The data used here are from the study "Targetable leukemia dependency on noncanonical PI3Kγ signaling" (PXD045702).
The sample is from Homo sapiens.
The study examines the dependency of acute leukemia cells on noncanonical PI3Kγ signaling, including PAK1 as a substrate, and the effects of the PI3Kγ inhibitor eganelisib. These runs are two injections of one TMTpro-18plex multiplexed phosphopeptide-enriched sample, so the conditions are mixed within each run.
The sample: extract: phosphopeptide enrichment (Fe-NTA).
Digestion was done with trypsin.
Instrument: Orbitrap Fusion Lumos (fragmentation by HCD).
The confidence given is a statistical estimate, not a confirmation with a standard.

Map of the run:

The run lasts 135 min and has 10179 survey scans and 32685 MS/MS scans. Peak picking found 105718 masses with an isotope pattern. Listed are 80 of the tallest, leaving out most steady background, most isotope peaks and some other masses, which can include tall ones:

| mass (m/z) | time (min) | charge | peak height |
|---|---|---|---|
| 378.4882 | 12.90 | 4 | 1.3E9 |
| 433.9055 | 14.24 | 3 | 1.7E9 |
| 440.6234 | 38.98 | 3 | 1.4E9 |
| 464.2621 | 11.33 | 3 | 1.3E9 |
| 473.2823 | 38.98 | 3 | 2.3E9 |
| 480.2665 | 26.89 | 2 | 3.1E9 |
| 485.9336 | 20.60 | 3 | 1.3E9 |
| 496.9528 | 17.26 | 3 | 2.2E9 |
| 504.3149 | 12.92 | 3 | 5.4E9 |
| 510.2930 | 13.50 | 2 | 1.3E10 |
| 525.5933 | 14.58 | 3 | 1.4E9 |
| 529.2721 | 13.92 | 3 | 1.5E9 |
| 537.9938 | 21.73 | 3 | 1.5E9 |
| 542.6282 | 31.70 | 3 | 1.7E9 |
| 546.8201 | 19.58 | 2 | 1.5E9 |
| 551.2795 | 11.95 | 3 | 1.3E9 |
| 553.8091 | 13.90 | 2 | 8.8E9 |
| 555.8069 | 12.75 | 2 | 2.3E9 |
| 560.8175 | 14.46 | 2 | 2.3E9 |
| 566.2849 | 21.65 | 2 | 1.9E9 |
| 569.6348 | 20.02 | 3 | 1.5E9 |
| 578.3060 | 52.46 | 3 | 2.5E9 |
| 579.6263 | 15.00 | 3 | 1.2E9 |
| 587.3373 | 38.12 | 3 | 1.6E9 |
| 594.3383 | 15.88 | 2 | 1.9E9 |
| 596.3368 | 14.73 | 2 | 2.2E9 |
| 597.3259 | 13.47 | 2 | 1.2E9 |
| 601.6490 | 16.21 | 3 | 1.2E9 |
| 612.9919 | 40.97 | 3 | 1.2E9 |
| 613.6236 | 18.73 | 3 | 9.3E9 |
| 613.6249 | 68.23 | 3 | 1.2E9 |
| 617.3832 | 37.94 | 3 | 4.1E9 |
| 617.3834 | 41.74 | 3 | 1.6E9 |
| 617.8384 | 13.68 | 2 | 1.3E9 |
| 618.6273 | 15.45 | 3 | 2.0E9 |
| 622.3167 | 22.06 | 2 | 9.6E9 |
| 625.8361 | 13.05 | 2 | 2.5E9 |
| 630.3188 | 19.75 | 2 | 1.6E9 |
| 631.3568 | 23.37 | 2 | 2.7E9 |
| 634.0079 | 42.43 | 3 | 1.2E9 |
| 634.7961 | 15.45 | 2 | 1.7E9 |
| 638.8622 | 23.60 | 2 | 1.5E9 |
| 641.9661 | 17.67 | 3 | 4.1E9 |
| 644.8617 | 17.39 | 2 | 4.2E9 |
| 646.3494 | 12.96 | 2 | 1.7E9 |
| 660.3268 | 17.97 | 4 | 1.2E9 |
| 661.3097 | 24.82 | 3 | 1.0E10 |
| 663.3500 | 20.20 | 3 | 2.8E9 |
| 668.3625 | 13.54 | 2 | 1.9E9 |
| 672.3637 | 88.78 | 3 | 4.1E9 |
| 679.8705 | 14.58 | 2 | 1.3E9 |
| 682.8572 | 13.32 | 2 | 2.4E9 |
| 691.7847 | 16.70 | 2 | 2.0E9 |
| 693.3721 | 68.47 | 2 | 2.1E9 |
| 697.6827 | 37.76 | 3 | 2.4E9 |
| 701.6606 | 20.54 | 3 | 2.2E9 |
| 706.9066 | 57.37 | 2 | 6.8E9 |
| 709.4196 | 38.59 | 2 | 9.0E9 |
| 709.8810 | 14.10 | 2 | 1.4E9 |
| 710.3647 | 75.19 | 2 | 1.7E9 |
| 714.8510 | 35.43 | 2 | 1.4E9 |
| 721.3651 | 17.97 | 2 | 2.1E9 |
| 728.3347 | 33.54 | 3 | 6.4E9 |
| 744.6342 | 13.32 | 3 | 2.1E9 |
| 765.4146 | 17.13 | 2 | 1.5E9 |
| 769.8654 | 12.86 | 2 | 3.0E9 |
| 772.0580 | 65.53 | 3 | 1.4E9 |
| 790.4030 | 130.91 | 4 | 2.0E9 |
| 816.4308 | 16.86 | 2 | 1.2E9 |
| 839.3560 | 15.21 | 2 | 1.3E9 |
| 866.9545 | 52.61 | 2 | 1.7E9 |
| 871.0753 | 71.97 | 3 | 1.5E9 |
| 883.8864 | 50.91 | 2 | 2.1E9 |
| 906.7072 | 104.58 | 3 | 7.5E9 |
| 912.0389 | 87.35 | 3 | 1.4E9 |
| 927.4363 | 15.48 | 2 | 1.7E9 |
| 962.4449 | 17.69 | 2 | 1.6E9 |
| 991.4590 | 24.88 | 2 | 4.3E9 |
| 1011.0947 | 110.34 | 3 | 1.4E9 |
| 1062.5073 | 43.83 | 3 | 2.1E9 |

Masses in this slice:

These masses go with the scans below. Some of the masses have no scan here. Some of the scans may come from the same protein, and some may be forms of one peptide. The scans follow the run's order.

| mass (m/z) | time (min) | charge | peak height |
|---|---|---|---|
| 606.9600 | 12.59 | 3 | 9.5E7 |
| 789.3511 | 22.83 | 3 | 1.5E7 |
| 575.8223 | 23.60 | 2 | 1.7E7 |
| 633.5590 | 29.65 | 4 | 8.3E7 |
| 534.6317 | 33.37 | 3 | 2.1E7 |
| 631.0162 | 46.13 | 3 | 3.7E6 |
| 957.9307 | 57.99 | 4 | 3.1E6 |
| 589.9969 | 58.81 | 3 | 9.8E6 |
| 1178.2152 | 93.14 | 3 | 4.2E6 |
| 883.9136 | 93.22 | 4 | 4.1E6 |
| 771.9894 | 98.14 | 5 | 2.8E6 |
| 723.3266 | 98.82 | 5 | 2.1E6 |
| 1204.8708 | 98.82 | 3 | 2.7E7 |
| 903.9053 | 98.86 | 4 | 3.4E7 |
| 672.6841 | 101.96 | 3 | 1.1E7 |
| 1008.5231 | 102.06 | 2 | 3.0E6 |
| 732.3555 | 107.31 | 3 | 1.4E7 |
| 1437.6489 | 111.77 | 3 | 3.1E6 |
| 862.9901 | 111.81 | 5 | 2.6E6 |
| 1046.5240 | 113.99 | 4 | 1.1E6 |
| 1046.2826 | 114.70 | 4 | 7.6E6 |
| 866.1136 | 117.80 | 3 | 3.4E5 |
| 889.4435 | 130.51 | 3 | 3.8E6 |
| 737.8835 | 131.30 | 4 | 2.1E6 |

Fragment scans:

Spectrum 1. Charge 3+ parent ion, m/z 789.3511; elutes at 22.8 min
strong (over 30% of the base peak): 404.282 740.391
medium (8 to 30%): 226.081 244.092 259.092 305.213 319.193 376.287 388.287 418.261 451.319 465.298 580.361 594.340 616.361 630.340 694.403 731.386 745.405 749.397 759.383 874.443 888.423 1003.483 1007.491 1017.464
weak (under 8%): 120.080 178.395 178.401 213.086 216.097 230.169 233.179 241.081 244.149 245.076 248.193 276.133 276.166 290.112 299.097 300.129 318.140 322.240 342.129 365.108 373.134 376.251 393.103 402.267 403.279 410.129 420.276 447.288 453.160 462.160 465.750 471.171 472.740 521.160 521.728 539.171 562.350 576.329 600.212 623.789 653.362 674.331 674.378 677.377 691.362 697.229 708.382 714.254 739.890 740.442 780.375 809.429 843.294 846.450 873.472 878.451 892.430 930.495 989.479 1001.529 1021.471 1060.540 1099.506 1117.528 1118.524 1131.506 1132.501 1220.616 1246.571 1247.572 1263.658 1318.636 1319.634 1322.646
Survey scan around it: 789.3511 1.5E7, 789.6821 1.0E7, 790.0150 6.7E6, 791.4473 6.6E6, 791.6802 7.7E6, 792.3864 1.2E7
Fragment assignments: nothing assigned
Possible identities: none found

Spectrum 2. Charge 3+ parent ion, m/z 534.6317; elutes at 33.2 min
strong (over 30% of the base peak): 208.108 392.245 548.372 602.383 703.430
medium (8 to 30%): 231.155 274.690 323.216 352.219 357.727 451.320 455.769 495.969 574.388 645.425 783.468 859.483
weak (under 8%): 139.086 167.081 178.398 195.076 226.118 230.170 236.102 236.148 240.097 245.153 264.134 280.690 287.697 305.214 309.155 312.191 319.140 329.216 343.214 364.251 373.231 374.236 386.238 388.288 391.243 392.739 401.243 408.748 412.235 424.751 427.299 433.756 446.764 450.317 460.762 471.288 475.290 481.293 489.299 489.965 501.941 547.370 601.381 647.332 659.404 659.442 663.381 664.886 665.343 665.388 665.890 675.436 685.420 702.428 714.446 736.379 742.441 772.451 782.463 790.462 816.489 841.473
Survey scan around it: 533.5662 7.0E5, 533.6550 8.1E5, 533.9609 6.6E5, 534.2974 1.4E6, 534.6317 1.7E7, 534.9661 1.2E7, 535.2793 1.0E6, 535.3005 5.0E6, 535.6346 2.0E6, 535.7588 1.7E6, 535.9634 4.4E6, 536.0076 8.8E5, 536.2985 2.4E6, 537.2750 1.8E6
Fragment assignments: 451.32 [y1+ +K(tmtpro)] | 548.37 [y2+ +P] | 274.69 [y2++] | 645.43 [y3+ +P] | 323.22 [y3++] | 392.25 [b1+ +(tmtpro)-S] | 489.30 [b2+ +P] | 602.38 [b3+ +I] | 703.43 [b4+ +T] | 790.46 [b5+ +S] | 714.45 [y4-H3PO4+] | 357.73 [y4-H3PO4++] | 401.24 [y5-H3PO4++] | 471.29 [b2-H2O+] | 685.42 [b4-H2O+] | 772.45 [b5-H2O+] | 859.48 [b6-H3PO4+] | 364.25 [a1+] | 574.39 [a3+] | 675.44 [a4+] | 312.19 [internal PIT] | 305.21 [intact tag]
Possible identities:
- (tmtpro)-SPITSS(ph)PPK(tmtpro): high, 99%
From: Protein lin-52 homolog (LIN52, Q52LA3)

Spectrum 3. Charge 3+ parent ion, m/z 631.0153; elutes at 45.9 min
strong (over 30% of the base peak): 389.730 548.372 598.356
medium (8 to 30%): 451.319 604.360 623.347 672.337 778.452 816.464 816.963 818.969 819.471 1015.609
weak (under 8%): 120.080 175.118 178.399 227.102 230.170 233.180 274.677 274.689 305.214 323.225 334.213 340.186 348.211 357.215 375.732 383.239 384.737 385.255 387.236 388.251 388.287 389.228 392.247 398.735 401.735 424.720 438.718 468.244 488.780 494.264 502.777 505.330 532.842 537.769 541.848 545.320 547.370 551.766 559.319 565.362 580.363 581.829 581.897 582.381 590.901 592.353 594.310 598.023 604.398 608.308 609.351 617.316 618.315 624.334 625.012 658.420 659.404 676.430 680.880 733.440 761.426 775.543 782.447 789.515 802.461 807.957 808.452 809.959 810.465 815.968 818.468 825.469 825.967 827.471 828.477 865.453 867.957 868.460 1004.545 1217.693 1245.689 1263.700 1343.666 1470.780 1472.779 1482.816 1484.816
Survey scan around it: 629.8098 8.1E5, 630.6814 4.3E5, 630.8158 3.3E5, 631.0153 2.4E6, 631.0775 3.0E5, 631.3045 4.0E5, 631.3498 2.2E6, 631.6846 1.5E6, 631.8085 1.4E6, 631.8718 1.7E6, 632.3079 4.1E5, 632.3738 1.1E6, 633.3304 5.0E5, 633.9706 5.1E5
Fragment assignments: 451.32 [y1+ +K(tmtpro)] | 548.37 [y2+ +P] | 274.69 [y2++] | 676.43 [y3+ +Q] | 789.52 [y4+ +L] | 1015.61 [y6+ +PE] | 392.25 [b1+ +(tmtpro)-S] | 274.68 [b2++ +R] | 348.21 [b3++ +F] | 438.72 [b4++ +T(ph)] | 551.77 [b6++ +PE] | 608.31 [b7++ +L] | 1343.67 [b8+ +Q] | 672.34 [b8++] | 658.42 [y3-H2O+] | 659.40 [y3-NH3+] | 778.45 [b4-H3PO4+] | 389.73 [b4-H3PO4++] | 1004.55 [b6-H3PO4+] | 502.78 [b6-H3PO4++] | 559.32 [b7-H3PO4++] | 1245.69 [b8-H3PO4+] | 623.35 [b8-H3PO4++] | 598.36 [p-H3PO4+++] | 625.01 [p-H2O+++] | 227.10 [internal PE] | 340.19 [internal PEL] | 468.24 [internal PELQ] | 120.08 [imm. F] | 305.21 [intact tag]
Possible identities:
- (tmtpro)-SRFT(ph)PELQPK(tmtpro): high, 99%
From: Mediator of DNA damage checkpoint protein 1 (MDC1, Q14676)

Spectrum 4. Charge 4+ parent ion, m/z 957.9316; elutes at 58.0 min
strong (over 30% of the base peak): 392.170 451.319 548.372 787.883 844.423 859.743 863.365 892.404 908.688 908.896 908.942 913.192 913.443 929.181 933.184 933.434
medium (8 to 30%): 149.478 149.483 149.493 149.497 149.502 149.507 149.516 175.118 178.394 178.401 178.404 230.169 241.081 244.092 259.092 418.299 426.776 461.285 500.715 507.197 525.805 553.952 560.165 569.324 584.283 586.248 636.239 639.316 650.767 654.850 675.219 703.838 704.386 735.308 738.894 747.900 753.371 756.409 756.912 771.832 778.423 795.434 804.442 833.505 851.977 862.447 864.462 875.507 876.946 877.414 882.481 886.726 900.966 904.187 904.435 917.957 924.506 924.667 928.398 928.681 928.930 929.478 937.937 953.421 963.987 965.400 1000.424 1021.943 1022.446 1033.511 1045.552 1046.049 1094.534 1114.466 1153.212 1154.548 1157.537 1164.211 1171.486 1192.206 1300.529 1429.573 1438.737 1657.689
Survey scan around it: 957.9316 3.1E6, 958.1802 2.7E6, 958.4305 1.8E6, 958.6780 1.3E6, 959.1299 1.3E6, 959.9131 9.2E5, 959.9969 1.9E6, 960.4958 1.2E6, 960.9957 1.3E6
Fragment assignments: 175.12 [y1+ +R] | 392.17 [y3+ +GC(cam)] | 507.20 [y4+ +D] | 636.24 [y5+ +E] | 735.31 [y6+ +V] | 863.37 [y7+ +Q] | 1000.42 [y8+ +H] | 500.72 [y8++] | 1114.47 [y9+ +N] | 1171.49 [y10+ +G] | 586.25 [y10++] | 1300.53 [y11+ +E] | 650.77 [y11++] | 1429.57 [y12+ +E] | 771.83 [y13++ +I] | 1657.69 [y14+ +D] | 965.40 [y17++ +GSQ] | 1021.94 [y18++ +L] | 426.78 [b2++ +(tmtpro)-K(tmtpro)D] | 639.32 [b5++ +S(ph)EE] | 703.84 [b6++ +E] | 753.37 [b7++ +V] | 461.29 [b3-H3PO4++] | 525.81 [b4-H3PO4++] | 654.85 [b6-H3PO4++] | 704.39 [b7-H3PO4++] | 787.88 [b8-H3PO4++] | 844.42 [b9-H3PO4++] | 900.97 [b10-H3PO4++] | 929.48 [b11-H3PO4++] | 1094.53 [b14-H3PO4++] | 933.18 [p-H3PO4++++] | 953.42 [p-NH3++++] | 933.43 [p-H3PO4++++ 13C] | 1022.45 [y18++ 13C]
Possible identities:
- (tmtpro)-K(tmtpro)DS(ph)EEEVS(ph)LLGSQDIEEGNHQVEDGC(cam)R at M+1: high, 99%
From: V-type proton ATPase 116 kDa subunit a 2 (ATP6V0A2, Q9Y487)

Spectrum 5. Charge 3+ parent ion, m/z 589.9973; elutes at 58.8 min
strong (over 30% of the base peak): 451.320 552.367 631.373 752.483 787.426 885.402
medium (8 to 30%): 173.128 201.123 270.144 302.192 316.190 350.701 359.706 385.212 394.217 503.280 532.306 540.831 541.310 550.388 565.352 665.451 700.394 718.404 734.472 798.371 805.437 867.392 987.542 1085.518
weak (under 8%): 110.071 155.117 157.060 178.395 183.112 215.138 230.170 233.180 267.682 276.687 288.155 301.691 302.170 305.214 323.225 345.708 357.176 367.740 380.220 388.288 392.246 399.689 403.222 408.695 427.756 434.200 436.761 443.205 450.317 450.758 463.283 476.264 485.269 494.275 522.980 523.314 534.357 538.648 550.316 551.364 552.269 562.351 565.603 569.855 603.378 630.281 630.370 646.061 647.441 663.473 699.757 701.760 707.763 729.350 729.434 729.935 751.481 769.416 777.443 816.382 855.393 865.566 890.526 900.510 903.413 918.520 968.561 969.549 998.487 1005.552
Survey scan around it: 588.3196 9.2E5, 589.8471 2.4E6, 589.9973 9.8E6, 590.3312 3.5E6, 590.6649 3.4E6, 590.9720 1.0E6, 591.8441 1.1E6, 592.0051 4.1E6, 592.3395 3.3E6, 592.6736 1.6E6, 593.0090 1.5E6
Fragment assignments: 451.32 [y1+ +K(tmtpro)] | 552.37 [y2+ +T] | 276.69 [y2++] | 665.45 [y3+ +L] | 752.48 [y4+ +S] | 865.57 [y5+ +I] | 569.86 [y8++ +VSS] | 392.25 [b1+ +(tmtpro)-S] | 463.28 [b2+ +A] | 630.28 [b3+ +S(ph)] | 729.35 [b4+ +V] | 816.38 [b5+ +S] | 903.41 [b6+ +S] | 534.36 [y2-H2O+] | 267.68 [y2-H2O++] | 647.44 [y3-H2O+] | 734.47 [y4-H2O+] | 367.74 [y4-H2O++] | 532.31 [b3-H3PO4+] | 631.37 [b4-H3PO4+] | 718.40 [b5-H3PO4+] | 798.37 [b5-H2O+] | 805.44 [b6-H3PO4+] | 885.40 [b6-H2O+] | 918.52 [b7-H3PO4+] | 998.49 [b7-H2O+] | 1005.55 [b8-H3PO4+] | 1085.52 [b8-H2O+] | 173.13 [internal SI-CO] | 183.11 [internal SI-H2O] | 201.12 [internal SI] | 215.14 [internal LT] | 270.14 [internal SSI-H2O] | 288.16 [internal SSI] | 302.17 [internal SLT] | 305.21 [intact tag]
Possible identities:
- (tmtpro)-SAS(ph)VSSISLTK(tmtpro): high, 99%
From: Son of sevenless homolog 1 (SOS1, Q07889)

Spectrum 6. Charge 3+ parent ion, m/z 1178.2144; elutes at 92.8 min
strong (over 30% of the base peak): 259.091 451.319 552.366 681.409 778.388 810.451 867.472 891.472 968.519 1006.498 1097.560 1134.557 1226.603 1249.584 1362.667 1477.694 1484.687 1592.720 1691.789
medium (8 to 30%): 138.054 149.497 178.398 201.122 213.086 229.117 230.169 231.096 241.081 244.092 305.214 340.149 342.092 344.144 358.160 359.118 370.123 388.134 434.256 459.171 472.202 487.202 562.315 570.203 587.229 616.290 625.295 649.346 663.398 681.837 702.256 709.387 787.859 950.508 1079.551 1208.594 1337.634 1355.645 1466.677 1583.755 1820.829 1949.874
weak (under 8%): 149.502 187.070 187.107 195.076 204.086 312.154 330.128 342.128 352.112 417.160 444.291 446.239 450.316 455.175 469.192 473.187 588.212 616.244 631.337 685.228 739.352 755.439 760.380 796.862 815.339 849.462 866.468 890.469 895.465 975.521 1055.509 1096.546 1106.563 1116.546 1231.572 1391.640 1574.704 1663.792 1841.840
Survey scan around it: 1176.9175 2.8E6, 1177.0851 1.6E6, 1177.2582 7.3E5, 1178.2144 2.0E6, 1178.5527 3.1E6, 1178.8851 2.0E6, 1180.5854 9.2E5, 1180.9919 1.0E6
Fragment assignments: 451.32 [y1+ +K(tmtpro)] | 552.37 [y2+ +T] | 681.41 [y3+ +E] | 810.45 [y4+ +E] | 867.47 [y5+ +G] | 968.52 [y6+ +T] | 1097.56 [y7+ +E] | 1226.60 [y8+ +E] | 1355.65 [y9+ +E] | 1484.69 [y10+ +E] | 1583.76 [y11+ +V] | 1841.84 [y13+ +EE] | 434.26 [b1+ +(tmtpro)-E] | 562.32 [b2+ +Q] | 649.35 [b3+ +S] | 778.39 [b4+ +E] | 891.47 [b5+ +L] | 1006.50 [b6+ +D] | 1134.56 [b7+ +Q] | 1249.58 [b8+ +D] | 1362.67 [b9+ +L] | 1477.69 [b10+ +D] | 1592.72 [b11+ +D] | 1691.79 [b12+ +V] | 1820.83 [b13+ +E] | 1949.87 [b14+ +E] | 663.40 [y3-H2O+] | 849.46 [y5-H2O+] | 950.51 [y6-H2O+] | 1079.55 [y7-H2O+] | 1208.59 [y8-H2O+] | 1337.63 [y9-H2O+] | 1466.68 [y10-H2O+] | 631.34 [b3-H2O+] | 760.38 [b4-H2O+] | 1116.55 [b7-H2O+] | 1231.57 [b8-H2O+] | 1574.70 [b11-H2O+] | 1106.56 [a7+] | 1663.79 [a12+] | 187.07 [internal GE] | 201.12 [internal LD-CO] | 213.09 [internal ET-H2O] | 229.12 [internal LD] | 231.10 [internal ET] | 241.08 [internal EE-H2O] | 244.09 [internal DQ] | 259.09 [internal EE] | 330.13 [internal DDV] | 340.15 [internal ELD-H2O] | 344.14 [internal DLD] | 358.16 [internal ELD] | 359.12 [internal DQD] | 370.12 [internal EEE-H2O] | 388.13 [internal EEE] | 417.16 [internal EETG] | 459.17 [internal DLDD] | 472.20 [internal LDQD] | 473.19 [internal DVEE] | 487.20 [internal EEVE] | 305.21 [intact tag]
Possible identities:
- (tmtpro)-EQSELDQDLDDVEEVEEEETGEETK(tmtpro): high, 99%
From: Nucleosome assembly protein 1-like 1 (NAP1L1, P55209)

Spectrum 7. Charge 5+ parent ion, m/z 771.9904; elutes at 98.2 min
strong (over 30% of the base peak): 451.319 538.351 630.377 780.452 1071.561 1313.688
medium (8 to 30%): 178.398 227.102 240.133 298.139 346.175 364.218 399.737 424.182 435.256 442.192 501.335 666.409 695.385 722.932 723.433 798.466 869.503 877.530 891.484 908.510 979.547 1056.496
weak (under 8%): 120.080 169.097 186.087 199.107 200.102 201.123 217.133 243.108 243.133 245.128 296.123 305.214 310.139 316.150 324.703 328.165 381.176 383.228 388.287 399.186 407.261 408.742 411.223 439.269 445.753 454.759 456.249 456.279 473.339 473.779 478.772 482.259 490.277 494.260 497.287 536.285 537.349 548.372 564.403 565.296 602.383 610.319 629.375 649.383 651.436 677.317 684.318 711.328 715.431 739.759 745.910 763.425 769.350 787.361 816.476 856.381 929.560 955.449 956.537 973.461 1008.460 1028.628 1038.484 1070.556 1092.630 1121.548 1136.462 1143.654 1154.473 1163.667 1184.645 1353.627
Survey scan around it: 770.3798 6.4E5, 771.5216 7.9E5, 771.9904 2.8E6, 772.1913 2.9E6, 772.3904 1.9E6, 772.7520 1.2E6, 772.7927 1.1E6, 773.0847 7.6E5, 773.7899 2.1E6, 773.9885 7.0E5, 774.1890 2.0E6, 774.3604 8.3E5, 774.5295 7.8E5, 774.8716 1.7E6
Fragment assignments: 451.32 [y1+ +K(tmtpro)] | 538.35 [y2+ +S] | 666.41 [y3+ +Q] | 723.43 [y4+ +G] | 780.45 [y5+ +G] | 908.51 [y6+ +Q] | 454.76 [y6++] | 979.55 [y7+ +A] | 490.28 [y7++] | 1092.63 [y8+ +I] | 1163.67 [y9+ +A] | 695.39 [y11++ +PE] | 745.91 [y12++ +T] | 501.34 [b2+ +(tmtpro)-PV] | 630.38 [b3+ +E] | 798.47 [b5+ +PA] | 869.50 [b6+ +A] | 956.54 [b7+ +S] | 1071.56 [b8+ +D] | 1184.65 [b9+ +L] | 1313.69 [b10+ +E] | 649.38 [y3-NH3+] | 324.70 [y3-H2O++] | 763.43 [y5-NH3+] | 891.48 [y6-NH3+] | 445.75 [y6-H2O++] | 473.34 [a2+] | 602.38 [a3+] | 169.10 [internal PA] | 186.09 [internal QG] | 199.11 [internal PT] | 200.10 [internal AQ] | 201.12 [internal VT] | 217.13 [internal PF-CO] | 227.10 [internal EP] | 240.13 [internal PAA] | 243.11 [internal QGG] | 243.13 [internal LE] | 245.13 [internal PF] | 298.14 [internal EPA] | 316.15 [internal SDL] | 399.19 [internal TPEA] | 411.22 [internal PEAI] | 442.19 [internal PTDQ] | 482.26 [internal PEAIA] | 610.32 [internal PEAIAQ] | 120.08 [imm. F] | 305.21 [intact tag]
Possible identities:
- (tmtpro)-PVEPAASDLEPFT(ph)PTDQSVTPEAIAQGGQSK(tmtpro): low, 55%
- (tmtpro)-PVEPAASDLEPFTPTDQS(ph)VTPEAIAQGGQSK(tmtpro): very low, 25%
- (tmtpro)-PVEPAASDLEPFTPTDQSVT(ph)PEAIAQGGQSK(tmtpro): very low, 10%
- (tmtpro)-PVEPAASDLEPFTPT(ph)DQSVTPEAIAQGGQSK(tmtpro): very low, 10%
The doubt is over which residue is modified.
From: Mediator of DNA damage checkpoint protein 1 (MDC1, Q14676)

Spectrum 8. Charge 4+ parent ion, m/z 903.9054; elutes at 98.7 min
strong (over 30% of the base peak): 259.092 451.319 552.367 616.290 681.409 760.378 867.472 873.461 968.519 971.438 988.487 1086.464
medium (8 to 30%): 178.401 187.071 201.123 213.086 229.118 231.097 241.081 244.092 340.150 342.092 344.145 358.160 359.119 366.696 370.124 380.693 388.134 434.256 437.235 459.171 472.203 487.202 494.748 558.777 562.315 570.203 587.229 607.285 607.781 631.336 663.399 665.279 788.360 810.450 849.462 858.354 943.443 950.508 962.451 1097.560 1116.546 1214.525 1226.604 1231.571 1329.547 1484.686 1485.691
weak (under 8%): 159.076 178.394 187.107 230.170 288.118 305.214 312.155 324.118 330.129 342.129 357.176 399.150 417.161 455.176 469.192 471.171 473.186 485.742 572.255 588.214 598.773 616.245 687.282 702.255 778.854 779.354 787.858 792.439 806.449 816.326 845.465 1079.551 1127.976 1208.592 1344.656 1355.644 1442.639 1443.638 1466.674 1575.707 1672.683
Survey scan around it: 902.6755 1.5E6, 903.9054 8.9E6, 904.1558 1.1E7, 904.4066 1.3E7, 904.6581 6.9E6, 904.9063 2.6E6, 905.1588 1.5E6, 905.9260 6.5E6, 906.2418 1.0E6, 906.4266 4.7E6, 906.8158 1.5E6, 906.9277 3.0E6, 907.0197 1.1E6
Relative to scan 6, the neutral mass is about 79.97 Da heavier. The peaks in common include scan 6's y3+, y4+, y5+, y6+, y7+, y8+, y9+ and y10+. Moved by the same mass: scan 6's b4+ to 858.35, b5+ to 971.44, b6+ to 1086.46, b7+ to 1214.53, b8+ to 1329.55.
Fragment assignments: 451.32 [y1+ +K(tmtpro)] | 552.37 [y2+ +T] | 681.41 [y3+ +E] | 810.45 [y4+ +E] | 867.47 [y5+ +G] | 968.52 [y6+ +T] | 1097.56 [y7+ +E] | 1226.60 [y8+ +E] | 1355.64 [y9+ +E] | 1484.69 [y10+ +E] | 434.26 [b1+ +(tmtpro)-E] | 562.32 [b2+ +Q] | 858.35 [b4+ +S(ph)E] | 971.44 [b5+ +L] | 1086.46 [b6+ +D] | 1214.53 [b7+ +Q] | 1329.55 [b8+ +D] | 1442.64 [b9+ +L] | 1672.68 [b11+ +DD] | 663.40 [y3-H2O+] | 792.44 [y4-H2O+] | 849.46 [y5-H2O+] | 950.51 [y6-H2O+] | 1079.55 [y7-H2O+] | 1208.59 [y8-H2O+] | 1466.67 [y10-H2O+] | 962.45 [y14-NH3++] | 631.34 [b3-H3PO4+] | 760.38 [b4-H3PO4+] | 873.46 [b5-H3PO4+] | 988.49 [b6-H3PO4+] | 1116.55 [b7-H3PO4+] | 1231.57 [b8-H3PO4+] | 1344.66 [b9-H3PO4+] | 943.44 [a5+] | 159.08 [internal TG] | 187.07 [internal GE] | 201.12 [internal LD-CO] | 213.09 [internal ET-H2O] | 229.12 [internal LD] | 231.10 [internal ET] | 241.08 [internal EE-H2O] | 244.09 [internal DQ] | 259.09 [internal EE] | 288.12 [internal ETG] | 330.13 [internal DDV] | 340.15 [internal ELD-H2O] | 344.15 [internal DLD] | 357.18 [internal LDQ] | 358.16 [internal ELD] | 359.12 [internal DQD] | 370.12 [internal EEE-H2O] | 388.13 [internal EEE] | 417.16 [internal EETG] | 459.17 [internal DLDD] | 472.20 [internal LDQD] | 473.19 [internal DVEE] | 487.20 [internal EEVE] | 305.21 [intact tag] | 1443.64 [b9+ 13C] | 1485.69 [y10+ 13C]
Possible identities:
- (tmtpro)-EQS(ph)ELDQDLDDVEEVEEEETGEETK(tmtpro): high, 99%
From: Nucleosome assembly protein 1-like 1 (NAP1L1, P55209)

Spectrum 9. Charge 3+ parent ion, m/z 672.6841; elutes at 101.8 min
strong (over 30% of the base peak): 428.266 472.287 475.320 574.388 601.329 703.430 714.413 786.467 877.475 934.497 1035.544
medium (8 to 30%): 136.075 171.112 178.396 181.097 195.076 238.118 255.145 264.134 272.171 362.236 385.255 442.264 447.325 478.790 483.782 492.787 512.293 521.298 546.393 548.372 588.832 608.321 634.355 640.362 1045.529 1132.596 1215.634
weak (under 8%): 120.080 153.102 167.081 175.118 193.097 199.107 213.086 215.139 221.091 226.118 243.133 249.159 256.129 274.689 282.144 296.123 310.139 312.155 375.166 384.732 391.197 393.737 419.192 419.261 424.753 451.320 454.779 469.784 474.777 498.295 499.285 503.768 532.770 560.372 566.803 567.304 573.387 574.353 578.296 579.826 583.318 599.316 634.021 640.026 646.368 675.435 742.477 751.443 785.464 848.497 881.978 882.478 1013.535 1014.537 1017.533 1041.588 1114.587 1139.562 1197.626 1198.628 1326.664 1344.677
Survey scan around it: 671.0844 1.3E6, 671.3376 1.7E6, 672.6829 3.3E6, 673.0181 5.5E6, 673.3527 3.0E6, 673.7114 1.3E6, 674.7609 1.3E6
Fragment assignments: 175.12 [y1+ +R] | 272.17 [y2+ +P] | 385.26 [y3+ +L] | 472.29 [y4+ +S] | 601.33 [y5+ +E] | 714.41 [y6+ +I] | 877.48 [y7+ +Y] | 934.50 [y8+ +G] | 1035.54 [y9+ +T] | 1132.60 [y10+ +P] | 566.80 [y10++] | 362.24 [b1+ +(tmtpro)-G] | 475.32 [b2+ +L] | 574.39 [b3+ +V] | 703.43 [b4+ +E] | 1139.56 [b8+] | 255.15 [y2-NH3+] | 583.32 [y5-H2O+] | 1017.53 [y9-H2O+] | 1114.59 [y10-H2O+] | 1215.63 [y11-H3PO4+] | 608.32 [y11-H3PO4++] | 1344.68 [y12-H3PO4+] | 786.47 [b5-H3PO4+] | 1041.59 [b8-H3PO4+] | 447.33 [a2+] | 546.39 [a3+] | 675.44 [a4+] | 640.03 [p-H3PO4+++] | 171.11 [internal PT-CO] | 181.10 [internal PT-H2O] | 193.10 [internal GY-CO] | 199.11 [internal PT] | 215.14 [internal IE-CO] | 221.09 [internal GY] | 238.12 [internal PTG-H2O] | 243.13 [internal IE] | 256.13 [internal PTG] | 419.19 [internal PTGY] | 136.08 [imm. Y] | 567.30 [y10++ 13C]
Possible identities:
- (tmtpro)-GLVET(ph)PTGYIESLPR: high, 99%
From: Nucleosome assembly protein 1-like 1 (NAP1L1, P55209)

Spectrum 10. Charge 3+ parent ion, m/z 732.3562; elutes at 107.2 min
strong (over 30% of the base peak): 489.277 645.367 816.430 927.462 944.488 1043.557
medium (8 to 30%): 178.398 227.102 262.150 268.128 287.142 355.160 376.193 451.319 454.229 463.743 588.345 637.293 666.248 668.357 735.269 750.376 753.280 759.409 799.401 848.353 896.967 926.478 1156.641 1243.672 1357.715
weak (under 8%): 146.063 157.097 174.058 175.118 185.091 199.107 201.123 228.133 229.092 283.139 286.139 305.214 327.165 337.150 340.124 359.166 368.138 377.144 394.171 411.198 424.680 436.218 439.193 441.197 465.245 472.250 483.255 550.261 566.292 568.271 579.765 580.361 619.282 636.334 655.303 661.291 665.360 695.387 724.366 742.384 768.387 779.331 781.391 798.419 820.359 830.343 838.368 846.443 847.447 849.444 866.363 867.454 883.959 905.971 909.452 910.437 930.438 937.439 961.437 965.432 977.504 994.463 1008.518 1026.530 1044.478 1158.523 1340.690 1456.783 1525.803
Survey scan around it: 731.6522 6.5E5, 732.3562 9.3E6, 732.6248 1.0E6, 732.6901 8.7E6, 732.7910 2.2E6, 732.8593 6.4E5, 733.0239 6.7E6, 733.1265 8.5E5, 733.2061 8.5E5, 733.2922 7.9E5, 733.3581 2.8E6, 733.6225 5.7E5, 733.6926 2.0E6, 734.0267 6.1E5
Fragment assignments: 175.12 [y1+ +R] | 262.15 [y2+ +S] | 376.19 [y3+ +N] | 489.28 [y4+ +L] | 588.35 [y5+ +V] | 645.37 [y6+ +G] | 759.41 [y7+ +N] | 816.43 [y8+ +G] | 944.49 [y9+ +Q] | 1043.56 [y10+ +V] | 1156.64 [y11+ +L] | 1243.67 [y12+ +S] | 1357.72 [y13+ +N] | 1456.78 [y14+ +V] | 174.06 [b1+ +(ac)-M] | 287.14 [b2+ +L] | 359.17 [y3-NH3+] | 472.25 [y4-NH3+] | 742.38 [y7-NH3+] | 798.42 [y8-H2O+] | 799.40 [y8-NH3+] | 926.48 [y9-H2O+] | 927.46 [y9-NH3+] | 463.74 [y9-H2O++] | 1026.53 [y10-NH3+] | 1340.69 [y13-NH3+] | 1525.80 [y15-H2O+] | 905.97 [y18-H3PO4++] | 146.06 [a1+] | 157.10 [internal GV] | 201.12 [internal SL] | 228.13 [internal VQ] | 229.09 [internal GNG] | 666.25 [internal PS(ph)TSVN]
Possible identities:
- (ac)-MLPS(ph)TSVNSLVQGNGVLNSR: low, 50%
- (ac)-MLPSTS(ph)VNSLVQGNGVLNSR: very low, 35%
- (ac)-MLPST(ph)SVNSLVQGNGVLNSR: very low, 15%
The doubt is over which residue is modified.
From: Protein unc-50 homolog (UNC50, Q53HI1)

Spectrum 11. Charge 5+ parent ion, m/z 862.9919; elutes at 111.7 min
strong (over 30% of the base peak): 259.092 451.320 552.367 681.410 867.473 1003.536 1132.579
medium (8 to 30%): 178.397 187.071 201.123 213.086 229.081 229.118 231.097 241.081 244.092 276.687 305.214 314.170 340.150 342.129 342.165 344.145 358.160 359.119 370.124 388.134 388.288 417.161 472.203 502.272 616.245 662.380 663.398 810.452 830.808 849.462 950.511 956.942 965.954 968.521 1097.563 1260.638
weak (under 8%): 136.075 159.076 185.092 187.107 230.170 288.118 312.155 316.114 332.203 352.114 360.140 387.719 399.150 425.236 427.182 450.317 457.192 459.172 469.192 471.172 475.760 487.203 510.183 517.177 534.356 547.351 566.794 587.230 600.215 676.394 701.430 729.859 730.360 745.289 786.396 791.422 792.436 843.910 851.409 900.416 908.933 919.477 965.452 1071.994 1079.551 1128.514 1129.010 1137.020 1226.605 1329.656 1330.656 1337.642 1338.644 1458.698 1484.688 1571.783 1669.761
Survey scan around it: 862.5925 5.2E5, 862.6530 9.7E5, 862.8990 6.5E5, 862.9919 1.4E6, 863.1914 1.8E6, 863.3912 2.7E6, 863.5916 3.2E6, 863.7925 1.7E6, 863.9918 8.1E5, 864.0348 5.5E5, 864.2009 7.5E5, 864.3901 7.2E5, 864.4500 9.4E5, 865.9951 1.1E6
Against scan 8, the neutral mass is about 698.33 Da heavier. Recurring here: that scan's y2+, y3+, y4+, y5+, y6+, y7+, y8+ and y10+. Moved by the same mass: scan 8's b1+ to 1132.58 (b7+ here), b2+ to 1260.64 (b8+ here), b5+ to 1669.76 (b11+ here).
Fragment assignments: 451.32 [y1+ +K(tmtpro)] | 552.37 [y2+ +T] | 276.69 [y2++] | 681.41 [y3+ +E] | 810.45 [y4+ +E] | 867.47 [y5+ +G] | 968.52 [y6+ +T] | 1097.56 [y7+ +E] | 1226.61 [y8+ +E] | 1484.69 [y10+ +EE] | 229.08 [b2+ +(ac)-AD] | 342.17 [b3+ +I] | 457.19 [b4+ +D] | 1003.54 [b6+ +NK(tmtpro)] | 502.27 [b6++] | 1132.58 [b7+ +E] | 566.79 [b7++] | 1260.64 [b8+ +Q] | 1669.76 [b11+ +S(ph)EL] | 534.36 [y2-H2O+] | 663.40 [y3-H2O+] | 332.20 [y3-H2O++] | 792.44 [y4-H2O+] | 849.46 [y5-H2O+] | 425.24 [y5-H2O++] | 950.51 [y6-H2O+] | 475.76 [y6-H2O++] | 1079.55 [y7-H2O+] | 1337.64 [y9-H2O+] | 1329.66 [b9-H3PO4+] | 1458.70 [b10-H3PO4+] | 729.86 [b10-H3PO4++] | 1571.78 [b11-H3PO4+] | 786.40 [b11-H3PO4++] | 843.91 [b12-H3PO4++] | 965.45 [b14-H3PO4++] | 1137.02 [b17-H3PO4++] | 314.17 [a3+] | 159.08 [internal TG] | 187.07 [internal GE] | 201.12 [internal DI-CO] | 213.09 [internal ET-H2O] | 229.12 [internal DI] | 231.10 [internal ET] | 241.08 [internal EE-H2O] | 244.09 [internal DQ] | 259.09 [internal EE] | 288.12 [internal ETG] | 316.11 [internal GEE] | 340.15 [internal ELD-H2O] | 342.13 [internal EET-H2O] | 344.15 [internal DID] | 358.16 [internal ELD] | 359.12 [internal DQD] | 360.14 [internal EET] | 370.12 [internal EEE-H2O] | 388.13 [internal EEE] | 417.16 [internal EETG] | 459.17 [internal DLDD] | 472.20 [internal LDQD] | 487.20 [internal EEVE] | 517.18 [internal EEEE] | 547.35 [internal NK(tmtpro)] | 662.38 [internal DNK(tmtpro)] | 676.39 [internal NK(tmtpro)E] | 791.42 [internal DNK(tmtpro)E] | 305.21 [intact tag] | 730.36 [b10-H3PO4++ 13C] | 965.95 [b14-H3PO4++ 13C] | 1330.66 [b9-H3PO4+ 13C] | 1338.64 [y9-H2O+ 13C]
Possible identities:
- (ac)-ADIDNK(tmtpro)EQS(ph)ELDQDLDDVEEVEEEETGEETK(tmtpro): high, 99%
From: Nucleosome assembly protein 1-like 1 (NAP1L1, P55209)

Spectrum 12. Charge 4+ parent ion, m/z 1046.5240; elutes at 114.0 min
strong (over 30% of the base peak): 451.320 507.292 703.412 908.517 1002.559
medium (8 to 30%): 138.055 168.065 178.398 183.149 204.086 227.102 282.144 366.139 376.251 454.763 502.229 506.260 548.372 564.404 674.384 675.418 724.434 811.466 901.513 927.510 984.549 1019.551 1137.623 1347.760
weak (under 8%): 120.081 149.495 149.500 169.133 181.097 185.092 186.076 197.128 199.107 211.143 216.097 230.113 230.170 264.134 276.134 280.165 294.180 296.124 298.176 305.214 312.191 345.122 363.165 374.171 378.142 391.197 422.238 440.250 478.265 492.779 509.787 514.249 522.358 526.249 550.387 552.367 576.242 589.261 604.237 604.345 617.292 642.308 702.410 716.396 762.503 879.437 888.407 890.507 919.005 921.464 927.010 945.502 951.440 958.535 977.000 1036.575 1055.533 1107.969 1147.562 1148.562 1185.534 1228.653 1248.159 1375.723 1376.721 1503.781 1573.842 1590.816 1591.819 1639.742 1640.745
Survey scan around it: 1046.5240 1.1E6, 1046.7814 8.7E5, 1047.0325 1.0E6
Fragment assignments: 451.32 [y1+ +K(tmtpro)] | 564.40 [y2+ +I] | 724.43 [y3+ +C(cam)] | 811.47 [y4+ +S] | 908.52 [y5+ +P] | 454.76 [y5++] | 1036.58 [y6+ +Q] | 1137.62 [y7+ +T] | 1347.76 [y9+ +PI] | 674.38 [y9++] | 1573.84 [y11+ +PE] | 376.25 [b1+ +(tmtpro)-A] | 507.29 [b2+ +M] | 604.35 [b3+ +P] | 703.41 [b4+ +V] | 901.51 [b6+ +PT] | 1002.56 [b7+ +T] | 1228.65 [b9+ +PE] | 1375.72 [b10+ +F] | 1503.78 [b11+ +Q] | 1590.82 [b12+ +S] | 890.51 [y5-H2O+] | 1019.55 [y6-NH3+] | 509.79 [y6-H2O++] | 927.01 [y14-H3PO4++] | 984.55 [b7-H2O+] | 675.42 [a4+] | 169.13 [internal PV-CO] | 181.10 [internal PT-H2O] | 183.15 [internal PI-CO] | 185.09 [internal SP] | 197.13 [internal PV] | 199.11 [internal PT] | 211.14 [internal PI] | 216.10 [internal QS] | 227.10 [internal PE] | 230.11 [internal TQ] | 276.13 [internal FQ] | 280.17 [internal VPT-H2O] | 294.18 [internal PVP] | 298.18 [internal VPT] | 312.19 [internal PIT] | 345.12 [internal PSC(cam)] | 363.17 [internal FQS] | 374.17 [internal PEF] | 378.14 [internal PIS(ph)] | 440.25 [internal PITQ] | 502.23 [internal PEFQ] | 514.25 [internal PVTTD] | 526.25 [internal PTTPE] | 589.26 [internal PEFQS] | 604.24 [internal PIS(ph)PE] | 642.31 [internal PVTTDQ] | 120.08 [imm. F] | 305.21 [intact tag] | 927.51 [y14-H3PO4++ 13C] | 1376.72 [b10+ 13C] | 1591.82 [b12+ 13C]
Possible identities:
- (tmtpro)-AMPVPTTPEFQSPVTTDQPIS(ph)PEPITQPSC(cam)IK(tmtpro) at M+1: medium, 80%
- other: very low, 20%
From: Mediator of DNA damage checkpoint protein 1 (MDC1, Q14676), if the peptide is right

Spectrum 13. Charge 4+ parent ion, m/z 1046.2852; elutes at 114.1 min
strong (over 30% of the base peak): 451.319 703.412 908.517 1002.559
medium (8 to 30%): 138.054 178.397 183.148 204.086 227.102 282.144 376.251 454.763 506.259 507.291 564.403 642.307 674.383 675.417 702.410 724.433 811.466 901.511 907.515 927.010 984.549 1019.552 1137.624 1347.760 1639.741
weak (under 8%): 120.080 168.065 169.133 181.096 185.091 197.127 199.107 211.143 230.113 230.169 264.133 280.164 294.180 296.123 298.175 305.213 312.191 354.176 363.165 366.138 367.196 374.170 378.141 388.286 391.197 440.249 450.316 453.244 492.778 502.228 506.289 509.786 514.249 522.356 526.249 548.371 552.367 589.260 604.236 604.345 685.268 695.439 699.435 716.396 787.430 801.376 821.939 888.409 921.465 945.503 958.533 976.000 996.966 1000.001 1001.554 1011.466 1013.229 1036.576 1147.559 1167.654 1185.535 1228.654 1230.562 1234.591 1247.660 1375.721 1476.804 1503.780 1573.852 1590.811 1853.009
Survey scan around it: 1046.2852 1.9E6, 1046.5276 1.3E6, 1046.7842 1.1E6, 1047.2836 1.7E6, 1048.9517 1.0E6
Fragment assignments: 451.32 [y1+ +K(tmtpro)] | 564.40 [y2+ +I] | 724.43 [y3+ +C(cam)] | 811.47 [y4+ +S] | 908.52 [y5+ +P] | 454.76 [y5++] | 1036.58 [y6+ +Q] | 1137.62 [y7+ +T] | 1347.76 [y9+ +PI] | 674.38 [y9++] | 1476.80 [y10+ +E] | 1573.85 [y11+ +P] | 787.43 [y11++] | 976.00 [y14++ +PIS(ph)] | 376.25 [b1+ +(tmtpro)-A] | 507.29 [b2+ +M] | 604.35 [b3+ +P] | 703.41 [b4+ +V] | 901.51 [b6+ +PT] | 1002.56 [b7+ +T] | 1228.65 [b9+ +PE] | 1375.72 [b10+ +F] | 1503.78 [b11+ +Q] | 1590.81 [b12+ +S] | 1019.55 [y6-NH3+] | 509.79 [y6-H2O++] | 821.94 [y12-H3PO4++] | 1853.01 [y14-H3PO4+] | 927.01 [y14-H3PO4++] | 1247.66 [y20-H3PO4++] | 984.55 [b7-H2O+] | 675.42 [a4+] | 169.13 [internal PV-CO] | 181.10 [internal PT-H2O] | 183.15 [internal PI-CO] | 185.09 [internal SP] | 197.13 [internal PV] | 199.11 [internal PT] | 211.14 [internal PI] | 227.10 [internal PE] | 230.11 [internal TQ] | 280.16 [internal VPT-H2O] | 294.18 [internal PVP] | 298.18 [internal VPT] | 312.19 [internal PIT] | 363.17 [internal FQS] | 374.17 [internal PEF] | 378.14 [internal PIS(ph)] | 440.25 [internal PITQ] | 502.23 [internal PEFQ] | 514.25 [internal PVTTD] | 526.25 [internal PTTPE] | 589.26 [internal PEFQS] | 604.24 [internal PIS(ph)PE] | 642.31 [internal PVTTDQ] | 120.08 [imm. F] | 305.21 [intact tag]
Possible identities:
- (tmtpro)-AMPVPTTPEFQSPVTTDQPIS(ph)PEPITQPSC(cam)IK(tmtpro): high, 99%
From: Mediator of DNA damage checkpoint protein 1 (MDC1, Q14676)

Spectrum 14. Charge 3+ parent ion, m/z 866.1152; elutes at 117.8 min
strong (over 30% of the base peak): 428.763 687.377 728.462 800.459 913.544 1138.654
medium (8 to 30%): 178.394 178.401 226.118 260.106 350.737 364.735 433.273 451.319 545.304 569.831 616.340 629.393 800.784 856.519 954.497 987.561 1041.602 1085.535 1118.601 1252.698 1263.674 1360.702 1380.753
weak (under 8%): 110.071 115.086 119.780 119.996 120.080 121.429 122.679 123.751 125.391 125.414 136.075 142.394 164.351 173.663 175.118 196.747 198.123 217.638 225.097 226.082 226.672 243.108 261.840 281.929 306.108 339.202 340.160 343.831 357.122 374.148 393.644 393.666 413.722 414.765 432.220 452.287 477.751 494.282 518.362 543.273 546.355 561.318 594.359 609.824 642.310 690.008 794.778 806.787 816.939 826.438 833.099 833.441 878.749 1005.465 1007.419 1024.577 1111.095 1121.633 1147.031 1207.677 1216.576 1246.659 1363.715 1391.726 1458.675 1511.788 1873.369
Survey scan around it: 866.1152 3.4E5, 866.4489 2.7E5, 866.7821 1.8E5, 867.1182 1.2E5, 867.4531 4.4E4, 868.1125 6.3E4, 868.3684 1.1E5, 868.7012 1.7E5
Fragment assignments: 175.12 [y1+ +R] | 432.22 [y3+ +QE] | 545.30 [y4+ +L] | 616.34 [y5+ +A] | 687.38 [y6+ +A] | 800.46 [y7+ +L] | 913.54 [y8+ +I] | 1041.60 [y9+ +Q] | 1138.65 [y10+ +P] | 569.83 [y10++] | 1252.70 [y11+ +N] | 1380.75 [y12+ +Q] | 1511.79 [y13+ +M] | 433.27 [b1+ +(tmtpro)-Q] | 546.36 [b2+ +L] | 826.44 [b4+ +T(ph)V] | 954.50 [b5+ +Q] | 1085.54 [b6+ +M] | 1216.58 [b7+ +M] | 1458.68 [b9+ +QN] | 1024.58 [y9-NH3+] | 1121.63 [y10-NH3+] | 561.32 [y10-NH3++] | 629.39 [b3-H3PO4+] | 728.46 [b4-H3PO4+] | 856.52 [b5-H3PO4+] | 987.56 [b6-H3PO4+] | 1118.60 [b7-H3PO4+] | 1246.66 [b8-H3PO4+] | 1360.70 [b9-H3PO4+] | 518.36 [a2+] | 198.12 [internal PQ-CO] | 226.12 [internal PQ] | 243.11 [internal QN] | 260.11 [internal QM] | 339.20 [internal PQI] | 340.16 [internal QNP] | 374.15 [internal MQN] | 452.29 [internal PQIL] | 594.36 [internal PQILAA]
Possible identities:
- (tmtpro)-QLT(ph)VQMMQNPQILAALQER: high, 99%
From: Nucleosome assembly protein 1-like 1 (NAP1L1, P55209)

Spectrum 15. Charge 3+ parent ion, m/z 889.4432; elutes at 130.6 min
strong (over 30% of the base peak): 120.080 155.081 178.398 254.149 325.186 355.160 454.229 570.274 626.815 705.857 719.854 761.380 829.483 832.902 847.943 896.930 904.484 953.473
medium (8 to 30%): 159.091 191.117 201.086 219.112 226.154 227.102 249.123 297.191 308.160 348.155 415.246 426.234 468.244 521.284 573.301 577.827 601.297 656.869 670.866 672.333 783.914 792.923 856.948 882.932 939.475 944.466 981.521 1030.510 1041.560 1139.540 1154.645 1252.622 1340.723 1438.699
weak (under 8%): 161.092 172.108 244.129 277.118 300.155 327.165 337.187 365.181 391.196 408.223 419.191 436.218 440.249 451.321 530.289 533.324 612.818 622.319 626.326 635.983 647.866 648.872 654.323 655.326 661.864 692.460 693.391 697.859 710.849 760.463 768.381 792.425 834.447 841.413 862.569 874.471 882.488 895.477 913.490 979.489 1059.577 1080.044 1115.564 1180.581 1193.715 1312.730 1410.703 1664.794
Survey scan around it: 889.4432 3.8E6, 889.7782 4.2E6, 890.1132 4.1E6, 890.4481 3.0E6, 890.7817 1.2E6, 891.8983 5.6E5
Fragment assignments: 161.09 [y2+ +AA] | 308.16 [y3+ +F] | 761.38 [y8+] | 874.47 [y9+ +L] | 533.32 [b2+ +(tmtpro)-LD] | 760.46 [b4+ +RA] | 1139.54 [b7+ +S(ph)PD] | 570.27 [b7++] | 1252.62 [b8+ +L] | 626.82 [b8++] | 1438.70 [b9+ +W] | 719.85 [b9++] | 768.38 [b10++ +P] | 1664.79 [b11+ +E] | 832.90 [b11++] | 896.93 [b12++ +Q] | 953.47 [b13++ +L] | 1030.51 [b15++ +PG] | 1080.04 [b16++ +V] | 1115.56 [b17++ +A] | 419.19 [y4-H2O+] | 829.48 [b5-H3PO4+] | 415.25 [b5-H3PO4++] | 1041.56 [b7-H3PO4+] | 521.28 [b7-H3PO4++] | 1154.65 [b8-H3PO4+] | 577.83 [b8-H3PO4++] | 1340.72 [b9-H3PO4+] | 670.87 [b9-H3PO4++] | 710.85 [b9-H2O++] | 783.91 [b11-H3PO4++] | 847.94 [b12-H3PO4++] | 904.48 [b13-H3PO4++] | 944.47 [b13-H2O++] | 981.52 [b15-H3PO4++] | 1410.70 [a9+] | 155.08 [internal PG] | 191.12 [internal FA-CO] | 201.09 [internal AE] | 219.11 [internal FA] | 227.10 [internal PE] | 249.12 [internal EF-CO] | 254.15 [internal PGV] | 277.12 [internal EF] | 300.16 [internal VAE] | 325.19 [internal PGVA] | 348.16 [internal AEF] | 355.16 [internal PEQ] | 454.23 [internal PGVAE] | 468.24 [internal PEQL] | 601.30 [internal PGVAEF] | 622.32 [internal PEQLPG] | 120.08 [imm. F] | 159.09 [imm. W]
Possible identities:
- (tmtpro)-LDRAS(ph)PDLWPEQLPGVAEFAA: high, 99%
From: Protein lin-52 homolog (LIN52, Q52LA3)

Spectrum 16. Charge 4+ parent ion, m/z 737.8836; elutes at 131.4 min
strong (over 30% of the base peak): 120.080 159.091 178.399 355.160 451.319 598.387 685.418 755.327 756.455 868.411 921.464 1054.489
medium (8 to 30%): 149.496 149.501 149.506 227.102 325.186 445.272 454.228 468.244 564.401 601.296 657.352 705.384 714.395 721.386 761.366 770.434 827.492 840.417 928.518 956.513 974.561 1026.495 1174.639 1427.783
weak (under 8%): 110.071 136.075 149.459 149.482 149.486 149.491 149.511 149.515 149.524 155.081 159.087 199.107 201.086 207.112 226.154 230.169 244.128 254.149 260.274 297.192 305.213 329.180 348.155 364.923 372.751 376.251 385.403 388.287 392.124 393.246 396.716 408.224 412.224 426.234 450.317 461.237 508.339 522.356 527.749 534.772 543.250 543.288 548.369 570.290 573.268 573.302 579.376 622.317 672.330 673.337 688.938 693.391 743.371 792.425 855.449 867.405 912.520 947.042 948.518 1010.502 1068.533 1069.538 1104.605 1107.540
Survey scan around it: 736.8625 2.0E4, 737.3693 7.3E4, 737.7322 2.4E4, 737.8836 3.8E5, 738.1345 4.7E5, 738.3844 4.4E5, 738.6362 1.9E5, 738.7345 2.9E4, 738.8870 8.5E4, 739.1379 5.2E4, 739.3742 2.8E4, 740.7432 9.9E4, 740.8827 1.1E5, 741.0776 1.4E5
Fragment assignments: 451.32 [y1+ +K(tmtpro)] | 598.39 [y2+ +F] | 685.42 [y3+ +S] | 756.46 [y4+ +A] | 827.49 [y5+ +A] | 974.56 [y6+ +F] | 1174.64 [y8+ +AE] | 1427.78 [y11+ +PGV] | 714.40 [y11++] | 376.25 [b1+ +(tmtpro)-A] | 543.25 [b2+ +S(ph)] | 755.33 [b4+ +PD] | 868.41 [b5+ +L] | 1054.49 [b6+ +W] | 705.38 [y11-H2O++] | 445.27 [b2-H3PO4+] | 657.35 [b4-H3PO4+] | 770.43 [b5-H3PO4+] | 956.51 [b6-H3PO4+] | 840.42 [a5+] | 1026.50 [a6+] | 155.08 [internal PG] | 199.11 [internal PE-CO] | 201.09 [internal AE] | 227.10 [internal PE] | 254.15 [internal PGV] | 325.19 [internal PGVA] | 348.16 [internal AEF] | 355.16 [internal PEQ] | 454.23 [internal PGVAE] | 468.24 [internal PEQL] | 601.30 [internal PGVAEF] | 622.32 [internal PEQLPG] | 120.08 [imm. F] | 159.09 [imm. W] | 305.21 [intact tag]
Possible identities:
- (tmtpro)-AS(ph)PDLWPEQLPGVAEFAASFK(tmtpro): high, 99%
From: Protein lin-52 homolog (LIN52, Q52LA3)

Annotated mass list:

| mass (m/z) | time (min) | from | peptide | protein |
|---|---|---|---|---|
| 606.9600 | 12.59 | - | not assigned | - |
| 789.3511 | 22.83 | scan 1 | not assigned | - |
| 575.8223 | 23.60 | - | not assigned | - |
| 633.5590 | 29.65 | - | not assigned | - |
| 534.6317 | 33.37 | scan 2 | (tmtpro)-SPITSS(ph)PPK(tmtpro) | LIN52 |
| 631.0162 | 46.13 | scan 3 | (tmtpro)-SRFT(ph)PELQPK(tmtpro) | MDC1 |
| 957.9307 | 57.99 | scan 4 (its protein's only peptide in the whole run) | (tmtpro)-K(tmtpro)DS(ph)EEEVS(ph)LLGSQDIEEGNHQVEDGC(cam)R at M+1 | ATP6V0A2 (rests on one peptide) |
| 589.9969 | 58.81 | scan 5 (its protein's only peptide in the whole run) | (tmtpro)-SAS(ph)VSSISLTK(tmtpro) | SOS1 (rests on one peptide) |
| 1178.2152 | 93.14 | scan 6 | (tmtpro)-EQSELDQDLDDVEEVEEEETGEETK(tmtpro) | NAP1L1 |
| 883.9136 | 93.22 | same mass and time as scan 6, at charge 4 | (tmtpro)-EQSELDQDLDDVEEVEEEETGEETK(tmtpro) | NAP1L1 |
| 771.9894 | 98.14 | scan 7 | (tmtpro)-PVEPAASDLEPFT(ph)PTDQSVTPEAIAQGGQSK(tmtpro) (site uncertain) | MDC1 |
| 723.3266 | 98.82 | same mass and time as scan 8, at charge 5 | (tmtpro)-EQS(ph)ELDQDLDDVEEVEEEETGEETK(tmtpro) | NAP1L1 |
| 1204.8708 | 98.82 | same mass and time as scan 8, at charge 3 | (tmtpro)-EQS(ph)ELDQDLDDVEEVEEEETGEETK(tmtpro) | NAP1L1 |
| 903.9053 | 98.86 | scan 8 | (tmtpro)-EQS(ph)ELDQDLDDVEEVEEEETGEETK(tmtpro) | NAP1L1 |
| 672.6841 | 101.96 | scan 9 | (tmtpro)-GLVET(ph)PTGYIESLPR | NAP1L1 |
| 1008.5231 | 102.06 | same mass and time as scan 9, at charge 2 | (tmtpro)-GLVET(ph)PTGYIESLPR | NAP1L1 |
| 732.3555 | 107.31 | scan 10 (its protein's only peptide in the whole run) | (ac)-MLPS(ph)TSVNSLVQGNGVLNSR (site uncertain) | UNC50 (rests on one peptide) |
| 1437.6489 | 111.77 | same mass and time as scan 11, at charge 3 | (ac)-ADIDNK(tmtpro)EQS(ph)ELDQDLDDVEEVEEEETGEETK(tmtpro) | NAP1L1 |
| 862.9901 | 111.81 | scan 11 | (ac)-ADIDNK(tmtpro)EQS(ph)ELDQDLDDVEEVEEEETGEETK(tmtpro) | NAP1L1 |
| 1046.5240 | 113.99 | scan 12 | (tmtpro)-AMPVPTTPEFQSPVTTDQPIS(ph)PEPITQPSC(cam)IK(tmtpro) at M+1 (uncertain) | MDC1, if the peptide is right |
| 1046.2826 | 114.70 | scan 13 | (tmtpro)-AMPVPTTPEFQSPVTTDQPIS(ph)PEPITQPSC(cam)IK(tmtpro) | MDC1 |
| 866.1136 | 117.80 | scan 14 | (tmtpro)-QLT(ph)VQMMQNPQILAALQER | NAP1L1 |
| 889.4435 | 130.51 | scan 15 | (tmtpro)-LDRAS(ph)PDLWPEQLPGVAEFAA | LIN52 |
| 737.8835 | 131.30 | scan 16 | (tmtpro)-AS(ph)PDLWPEQLPGVAEFAASFK(tmtpro) | LIN52 |

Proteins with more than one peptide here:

- Scans 2, 15 and 16: 3 peptides of Protein lin-52 homolog (LIN52, Q52LA3). These scans cover residues 24-56 of its 116 residues.
- Scans 3, 7 and 13: 3 peptides of Mediator of DNA damage checkpoint protein 1 (MDC1, Q14676). These scans cover residues 1652-1682, 1691-1722 and 1797-1806 of its 2089 residues. Scan 12 may belong here too.
- Scans 6, 8, 9, 11 and 14: 4 peptides of Nucleosome assembly protein 1-like 1 (NAP1L1, P55209). These scans cover residues 2-32, 37-55 and 58-72 of its 391 residues.